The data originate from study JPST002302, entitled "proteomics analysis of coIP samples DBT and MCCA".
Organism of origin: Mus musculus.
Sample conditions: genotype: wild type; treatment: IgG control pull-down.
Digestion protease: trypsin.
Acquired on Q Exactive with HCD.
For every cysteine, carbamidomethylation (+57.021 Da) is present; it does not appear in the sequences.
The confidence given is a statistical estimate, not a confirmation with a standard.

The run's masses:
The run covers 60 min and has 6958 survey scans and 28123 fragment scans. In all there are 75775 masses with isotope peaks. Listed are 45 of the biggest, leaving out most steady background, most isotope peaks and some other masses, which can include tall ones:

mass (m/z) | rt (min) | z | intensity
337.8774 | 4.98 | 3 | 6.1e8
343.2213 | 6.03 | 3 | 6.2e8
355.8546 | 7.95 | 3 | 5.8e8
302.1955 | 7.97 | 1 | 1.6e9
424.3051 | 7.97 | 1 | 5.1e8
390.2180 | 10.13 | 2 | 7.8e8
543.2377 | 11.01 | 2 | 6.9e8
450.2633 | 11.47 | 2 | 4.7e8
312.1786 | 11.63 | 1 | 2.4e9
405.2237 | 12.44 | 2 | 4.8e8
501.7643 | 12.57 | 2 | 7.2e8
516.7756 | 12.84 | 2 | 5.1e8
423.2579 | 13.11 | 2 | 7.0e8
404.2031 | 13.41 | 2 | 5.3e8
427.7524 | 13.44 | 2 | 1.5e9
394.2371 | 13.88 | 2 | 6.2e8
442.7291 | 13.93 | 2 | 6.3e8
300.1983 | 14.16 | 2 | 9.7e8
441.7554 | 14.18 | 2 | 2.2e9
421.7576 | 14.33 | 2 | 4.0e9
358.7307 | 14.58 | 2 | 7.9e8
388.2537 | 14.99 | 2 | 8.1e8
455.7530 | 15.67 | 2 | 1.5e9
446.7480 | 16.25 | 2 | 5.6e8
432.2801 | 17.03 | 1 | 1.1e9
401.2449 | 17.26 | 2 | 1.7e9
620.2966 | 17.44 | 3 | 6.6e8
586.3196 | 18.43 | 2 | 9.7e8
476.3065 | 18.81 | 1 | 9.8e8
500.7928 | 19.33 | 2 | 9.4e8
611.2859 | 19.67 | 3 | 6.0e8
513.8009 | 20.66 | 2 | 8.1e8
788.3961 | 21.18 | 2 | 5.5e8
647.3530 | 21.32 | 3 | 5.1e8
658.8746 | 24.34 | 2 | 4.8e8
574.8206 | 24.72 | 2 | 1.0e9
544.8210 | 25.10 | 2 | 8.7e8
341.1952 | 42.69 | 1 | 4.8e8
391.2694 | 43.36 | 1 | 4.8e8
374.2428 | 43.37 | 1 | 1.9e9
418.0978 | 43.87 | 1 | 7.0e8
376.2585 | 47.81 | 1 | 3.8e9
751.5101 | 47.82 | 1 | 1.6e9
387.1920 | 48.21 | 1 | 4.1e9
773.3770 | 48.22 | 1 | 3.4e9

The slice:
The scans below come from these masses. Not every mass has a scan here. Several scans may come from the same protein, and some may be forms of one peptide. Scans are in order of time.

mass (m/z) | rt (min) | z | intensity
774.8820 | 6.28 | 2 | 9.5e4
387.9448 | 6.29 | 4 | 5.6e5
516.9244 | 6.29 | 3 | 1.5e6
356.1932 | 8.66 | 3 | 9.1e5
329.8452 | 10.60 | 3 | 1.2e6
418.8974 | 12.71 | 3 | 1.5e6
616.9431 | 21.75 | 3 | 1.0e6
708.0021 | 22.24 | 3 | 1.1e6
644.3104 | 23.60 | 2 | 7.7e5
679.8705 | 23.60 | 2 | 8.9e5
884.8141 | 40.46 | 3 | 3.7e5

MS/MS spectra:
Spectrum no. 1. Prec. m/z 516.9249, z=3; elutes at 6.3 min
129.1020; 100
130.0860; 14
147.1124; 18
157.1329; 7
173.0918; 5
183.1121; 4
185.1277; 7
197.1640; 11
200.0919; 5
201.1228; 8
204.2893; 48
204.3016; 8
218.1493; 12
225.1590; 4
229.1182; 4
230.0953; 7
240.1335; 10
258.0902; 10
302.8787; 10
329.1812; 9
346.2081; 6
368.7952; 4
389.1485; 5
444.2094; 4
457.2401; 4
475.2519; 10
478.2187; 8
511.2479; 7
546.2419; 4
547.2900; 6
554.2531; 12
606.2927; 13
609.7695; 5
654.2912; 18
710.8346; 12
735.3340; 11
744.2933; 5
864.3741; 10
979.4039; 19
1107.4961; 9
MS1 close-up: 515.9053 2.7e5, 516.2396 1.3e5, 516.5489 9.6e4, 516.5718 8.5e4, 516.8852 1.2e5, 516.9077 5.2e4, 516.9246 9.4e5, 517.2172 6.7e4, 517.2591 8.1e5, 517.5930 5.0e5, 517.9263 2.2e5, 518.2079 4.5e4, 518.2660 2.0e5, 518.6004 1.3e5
Assigned peaks: y_1-H2O 129.1020 | y_8 979.4039 | y_11++ 654.2912 | y_1 147.1124 | y_1-NH3 130.0860 | y_5 606.2927 | y_9++ 554.2531 | y_12++ 710.8346 | y_2 218.1493 | y_6 735.3340 | y_7 864.3741 | y_4 475.2519 | y_3-NH3 329.1812 | y_9 1107.4961 | y_2-NH3 201.1228 | prec-NH3+++ 511.2479 | internal-LA-CO 157.1329 | internal-LA 185.1277 | y_3 346.2081 | y_10-H2O++ 609.7695 | internal-MEQ 389.1485 | b_2-NH3 225.1590 | y_4-H2O 457.2401 | internal-AEKD 444.2094
Putative peptide: KLAEKDEEMEQAK
Probability: 99%

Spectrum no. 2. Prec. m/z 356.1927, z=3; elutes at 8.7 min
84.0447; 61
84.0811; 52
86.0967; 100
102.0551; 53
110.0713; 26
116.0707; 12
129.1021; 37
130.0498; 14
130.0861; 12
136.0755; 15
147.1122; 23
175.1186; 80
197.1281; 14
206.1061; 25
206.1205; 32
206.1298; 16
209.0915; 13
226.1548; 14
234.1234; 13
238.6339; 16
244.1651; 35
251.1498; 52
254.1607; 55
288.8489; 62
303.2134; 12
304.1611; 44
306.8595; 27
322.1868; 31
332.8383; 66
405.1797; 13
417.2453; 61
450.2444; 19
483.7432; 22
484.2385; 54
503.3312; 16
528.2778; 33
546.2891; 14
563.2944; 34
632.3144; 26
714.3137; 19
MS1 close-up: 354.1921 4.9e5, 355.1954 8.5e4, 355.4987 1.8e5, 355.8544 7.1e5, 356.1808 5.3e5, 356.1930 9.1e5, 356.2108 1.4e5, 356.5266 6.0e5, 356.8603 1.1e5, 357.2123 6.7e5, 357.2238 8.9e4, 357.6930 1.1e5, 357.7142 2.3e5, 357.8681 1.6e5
Assigned peaks: imm(L/I) 86.0967 | y_1 175.1186 | y_3 417.2453 | imm(E-H2O) 84.0447 | imm(E) 102.0551 | b_2 251.1498 | y_2 304.1611 | y_4-H2O 528.2778 | b_3 322.1868 | imm(H) 110.0713 | b_6-H2O 632.3144 | b_4 450.2444 | y_4 546.2891
Putative peptide: LHAQAELER
Probability: 99%

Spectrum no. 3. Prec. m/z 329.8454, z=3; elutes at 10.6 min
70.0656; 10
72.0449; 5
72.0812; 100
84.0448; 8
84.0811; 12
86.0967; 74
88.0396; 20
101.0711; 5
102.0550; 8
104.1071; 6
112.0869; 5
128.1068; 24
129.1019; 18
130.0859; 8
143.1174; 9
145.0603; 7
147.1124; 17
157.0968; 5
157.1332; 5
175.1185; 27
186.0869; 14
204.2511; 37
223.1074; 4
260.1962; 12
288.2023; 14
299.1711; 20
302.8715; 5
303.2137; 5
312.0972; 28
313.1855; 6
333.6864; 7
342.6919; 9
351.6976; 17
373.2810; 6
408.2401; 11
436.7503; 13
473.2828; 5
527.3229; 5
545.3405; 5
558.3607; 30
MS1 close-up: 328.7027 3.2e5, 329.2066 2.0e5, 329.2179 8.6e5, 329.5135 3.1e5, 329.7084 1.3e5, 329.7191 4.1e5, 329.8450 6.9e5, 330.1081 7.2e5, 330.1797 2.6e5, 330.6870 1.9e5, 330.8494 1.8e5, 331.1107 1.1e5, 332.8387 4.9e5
Assigned peaks: imm(L/I) 86.0967 | y_1 175.1185 | a_1 88.0396 | y_5++ 351.6976 | y_2 288.2023 | y_7++ 436.7503 | y_6++ 408.2401 | y_5-H2O++ 342.6919 | imm(E-H2O) 84.0448 | imm(E) 102.0550 | a_2 145.0603 | imm(R-NH3) 112.0869
Putative peptide: DGLREEIR
Probability: 99%

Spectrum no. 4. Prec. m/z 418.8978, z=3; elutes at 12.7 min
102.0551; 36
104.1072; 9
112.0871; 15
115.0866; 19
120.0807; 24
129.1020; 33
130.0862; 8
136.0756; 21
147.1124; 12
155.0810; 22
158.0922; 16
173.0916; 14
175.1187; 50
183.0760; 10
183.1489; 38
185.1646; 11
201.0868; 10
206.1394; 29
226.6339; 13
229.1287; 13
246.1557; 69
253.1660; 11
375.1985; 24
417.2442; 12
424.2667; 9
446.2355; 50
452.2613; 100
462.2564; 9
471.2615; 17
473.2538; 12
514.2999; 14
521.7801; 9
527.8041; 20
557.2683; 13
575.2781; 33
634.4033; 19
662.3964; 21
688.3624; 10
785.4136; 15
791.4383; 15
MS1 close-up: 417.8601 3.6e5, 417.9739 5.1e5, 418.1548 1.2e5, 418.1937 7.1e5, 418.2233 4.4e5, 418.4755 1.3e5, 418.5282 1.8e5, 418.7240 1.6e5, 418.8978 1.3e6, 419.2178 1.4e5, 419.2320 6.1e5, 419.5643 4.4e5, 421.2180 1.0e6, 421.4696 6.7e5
Assigned peaks: b_4-H2O 452.2613 | y_2 246.1557 | y_1 175.1187 | y_4 446.2355 | a_1 102.0551 | y_5 575.2781 | y_3 375.1985 | b_6-H2O 662.3964 | y_9++ 527.8041 | y_8++ 471.2615 | y_1-NH3 158.0922 | imm(R-NH3) 112.0871 | y_7 785.4136 | b_7-H2O 791.4383 | a_2 173.0916 | y_2-NH3 229.1287 | b_4-H2O++ 226.6339 | y_5-H2O 557.2683 | b_2-H2O 183.0760 | y_6 688.3624 | b_2 201.0868 | y_8-H2O++ 462.2564
Putative peptide: EALRPLEAEAR
Probability: 99%

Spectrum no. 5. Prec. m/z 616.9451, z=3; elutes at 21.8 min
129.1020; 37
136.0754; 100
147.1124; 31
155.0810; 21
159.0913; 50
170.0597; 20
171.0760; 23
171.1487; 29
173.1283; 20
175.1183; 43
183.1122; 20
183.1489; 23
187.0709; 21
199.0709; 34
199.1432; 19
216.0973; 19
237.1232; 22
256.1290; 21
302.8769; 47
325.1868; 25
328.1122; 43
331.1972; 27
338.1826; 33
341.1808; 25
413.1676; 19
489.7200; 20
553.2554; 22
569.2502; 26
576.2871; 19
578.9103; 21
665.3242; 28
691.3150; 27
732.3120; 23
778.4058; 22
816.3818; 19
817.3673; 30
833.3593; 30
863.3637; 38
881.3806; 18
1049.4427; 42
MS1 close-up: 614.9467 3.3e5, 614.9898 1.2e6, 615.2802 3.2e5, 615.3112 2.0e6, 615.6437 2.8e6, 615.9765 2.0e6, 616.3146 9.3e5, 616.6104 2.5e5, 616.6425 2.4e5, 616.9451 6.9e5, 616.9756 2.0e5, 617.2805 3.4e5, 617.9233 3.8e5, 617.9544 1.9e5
Assigned peaks: imm(Y) 136.0754 | imm(W) 159.0913 | y_1 175.1183 | y_8 1049.4427 | y_7 863.3637 | y_2 338.1826 | y_5 691.3150 | a_2 183.1489 | y_14+++ 578.9103 | internal-PGEE 413.1676
Putative peptide: LPGEELCWGDSHEYR at M+1
Probability: 75%

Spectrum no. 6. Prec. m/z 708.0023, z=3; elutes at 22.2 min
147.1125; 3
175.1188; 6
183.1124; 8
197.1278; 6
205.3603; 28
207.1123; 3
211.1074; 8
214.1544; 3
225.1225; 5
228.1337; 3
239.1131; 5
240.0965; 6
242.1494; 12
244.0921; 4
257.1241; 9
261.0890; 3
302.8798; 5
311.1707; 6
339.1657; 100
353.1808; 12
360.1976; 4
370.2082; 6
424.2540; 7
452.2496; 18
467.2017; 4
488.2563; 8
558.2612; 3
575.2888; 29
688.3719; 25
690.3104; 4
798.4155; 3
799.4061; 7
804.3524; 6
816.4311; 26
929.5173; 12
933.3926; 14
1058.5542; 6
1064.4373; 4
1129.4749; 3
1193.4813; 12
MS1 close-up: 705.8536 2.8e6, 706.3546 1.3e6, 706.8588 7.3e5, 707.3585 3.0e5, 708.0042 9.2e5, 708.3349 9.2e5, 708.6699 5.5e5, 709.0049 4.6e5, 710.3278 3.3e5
Assigned peaks: y_5 575.2888 | y_7 816.4311 | y_6 688.3719 | b_8 933.3926 | y_8 929.5173 | b_10 1193.4813 | y_4 488.2563 | y_7-NH3 799.4061 | b_7 804.3524 | y_1 175.1188 | y_9 1058.5542 | b_6 690.3104 | y_3 360.1976 | b_9 1064.4373 | b_8++ 467.2017 | y_7-H2O 798.4155 | b_10-CH4SO 1129.4749 | y_5-NH3 558.2612
Putative peptide: KM(+15.99)EGDLNEMEIQLSQANR
Probability: 99%

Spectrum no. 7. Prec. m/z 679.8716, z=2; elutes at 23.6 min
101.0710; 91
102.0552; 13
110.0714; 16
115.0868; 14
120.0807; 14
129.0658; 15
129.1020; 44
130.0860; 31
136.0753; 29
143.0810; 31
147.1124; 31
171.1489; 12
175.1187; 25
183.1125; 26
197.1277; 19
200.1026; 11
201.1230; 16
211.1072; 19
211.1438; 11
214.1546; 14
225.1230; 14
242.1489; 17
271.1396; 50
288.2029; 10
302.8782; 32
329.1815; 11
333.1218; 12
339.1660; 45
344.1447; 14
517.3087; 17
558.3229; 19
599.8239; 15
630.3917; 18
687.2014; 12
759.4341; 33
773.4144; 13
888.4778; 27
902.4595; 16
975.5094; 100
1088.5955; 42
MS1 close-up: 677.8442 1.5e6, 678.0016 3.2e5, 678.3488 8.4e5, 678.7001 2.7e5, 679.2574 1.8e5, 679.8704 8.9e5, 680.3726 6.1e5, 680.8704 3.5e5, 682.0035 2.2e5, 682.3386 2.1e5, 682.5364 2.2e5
Assigned peaks: y_8 975.5094 | imm(Q) 101.0710 | b_3 271.1396 | y_9 1088.5955 | y_6 759.4341 | b_2 143.0810 | y_7 888.4778 | y_1 175.1187 | y_5 630.3917 | y_4 517.3087 | y_10-H2O++ 599.8239 | a_2 115.0868 | imm(E) 102.0552 | internal-QLS 329.1815 | y_2 288.2029
Putative peptide: AAQLSEELTQLR
Probability: 90%

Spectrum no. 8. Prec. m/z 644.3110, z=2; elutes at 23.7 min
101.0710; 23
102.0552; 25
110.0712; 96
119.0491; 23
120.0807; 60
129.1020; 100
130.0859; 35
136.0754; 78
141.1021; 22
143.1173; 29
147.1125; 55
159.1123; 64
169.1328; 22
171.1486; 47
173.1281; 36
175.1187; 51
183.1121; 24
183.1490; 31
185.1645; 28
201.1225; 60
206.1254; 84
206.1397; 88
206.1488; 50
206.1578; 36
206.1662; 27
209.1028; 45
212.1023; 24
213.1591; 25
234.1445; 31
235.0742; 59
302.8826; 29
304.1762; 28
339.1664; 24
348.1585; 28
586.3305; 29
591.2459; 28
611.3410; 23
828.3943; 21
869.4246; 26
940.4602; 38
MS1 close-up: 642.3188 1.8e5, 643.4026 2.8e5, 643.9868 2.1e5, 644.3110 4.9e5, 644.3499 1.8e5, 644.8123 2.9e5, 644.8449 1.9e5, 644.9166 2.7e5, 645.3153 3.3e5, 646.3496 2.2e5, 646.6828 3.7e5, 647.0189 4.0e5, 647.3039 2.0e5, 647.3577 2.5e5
Assigned peaks: y_1-H2O 129.1020 | imm(Y) 136.0754 | b_2 235.0742 | y_1 147.1125 | y_8 940.4602 | y_1-NH3 130.0859 | b_3 348.1585 | y_7 869.4246 | imm(E) 102.0552 | y_5 611.3410
Putative peptide: M(+15.99)SLAEELSTYK
Probability: 99%

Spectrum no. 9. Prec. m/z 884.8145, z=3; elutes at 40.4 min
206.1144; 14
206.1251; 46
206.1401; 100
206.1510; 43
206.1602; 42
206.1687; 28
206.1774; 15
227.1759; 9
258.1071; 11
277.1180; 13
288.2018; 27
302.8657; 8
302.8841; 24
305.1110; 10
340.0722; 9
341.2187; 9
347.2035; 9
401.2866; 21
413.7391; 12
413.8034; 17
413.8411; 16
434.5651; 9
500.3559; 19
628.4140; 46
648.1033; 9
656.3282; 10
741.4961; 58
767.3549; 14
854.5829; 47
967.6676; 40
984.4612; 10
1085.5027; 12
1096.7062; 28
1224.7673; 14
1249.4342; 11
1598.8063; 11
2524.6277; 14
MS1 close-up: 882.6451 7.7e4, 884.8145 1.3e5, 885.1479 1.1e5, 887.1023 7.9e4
Assigned peaks: y_6 741.4961 | y_7 854.5829 | y_5 628.4140 | y_8 967.6676 | y_9 1096.7062 | y_2 288.2018 | y_3 401.2866 | y_4 500.3559 | b_8-H2O 767.3549 | y_10 1224.7673 | b_11 1085.5027 | internal-QE 258.1071 | b_10 984.4612 | internal-PTSQEL 656.3282 | internal-LL 227.1759 | internal-LQV 341.2187
Putative peptide: SAGPEETLQATGPTSQELLLQVLLR at M+1
Probability: 90%

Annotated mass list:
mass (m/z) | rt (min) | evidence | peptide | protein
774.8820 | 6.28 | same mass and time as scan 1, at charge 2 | KLAEKDEEMEQAK | Myh6 (or a close relative)
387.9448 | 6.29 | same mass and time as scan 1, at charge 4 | KLAEKDEEMEQAK | Myh6 (or a close relative)
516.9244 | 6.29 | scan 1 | KLAEKDEEMEQAK | Myh6 (or a close relative)
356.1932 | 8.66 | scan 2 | LHAQAELER | Sync
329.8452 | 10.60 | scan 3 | DGLREEIR | Sync
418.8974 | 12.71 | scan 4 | EALRPLEAEAR | Sync
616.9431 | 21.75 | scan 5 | LPGEELCWGDSHEYR at M+1 (uncertain) | Adamtsl5, if the peptide is right
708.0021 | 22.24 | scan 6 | KM(+15.99)EGDLNEMEIQLSQANR | Myh6
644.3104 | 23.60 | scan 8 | M(+15.99)SLAEELSTYK | Sync
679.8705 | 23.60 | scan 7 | AAQLSEELTQLR | Sync
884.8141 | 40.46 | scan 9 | SAGPEETLQATGPTSQELLLQVLLR at M+1 | Adamtsl5

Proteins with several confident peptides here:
- Scans 1 and 6: 2 peptides of Myosin-6 (Myh6, Q02566). These scans cover residues 1577-1589 and 1619-1636 of its 1938 residues. 1 of the peptides could also come from a close relative.
- Scans 2, 3, 4, 7 and 8: 5 peptides of Syncoilin (Sync, Q9EPM5). These scans cover residues 213-229, 270-281, 362-372 and 432-442 of its 470 residues.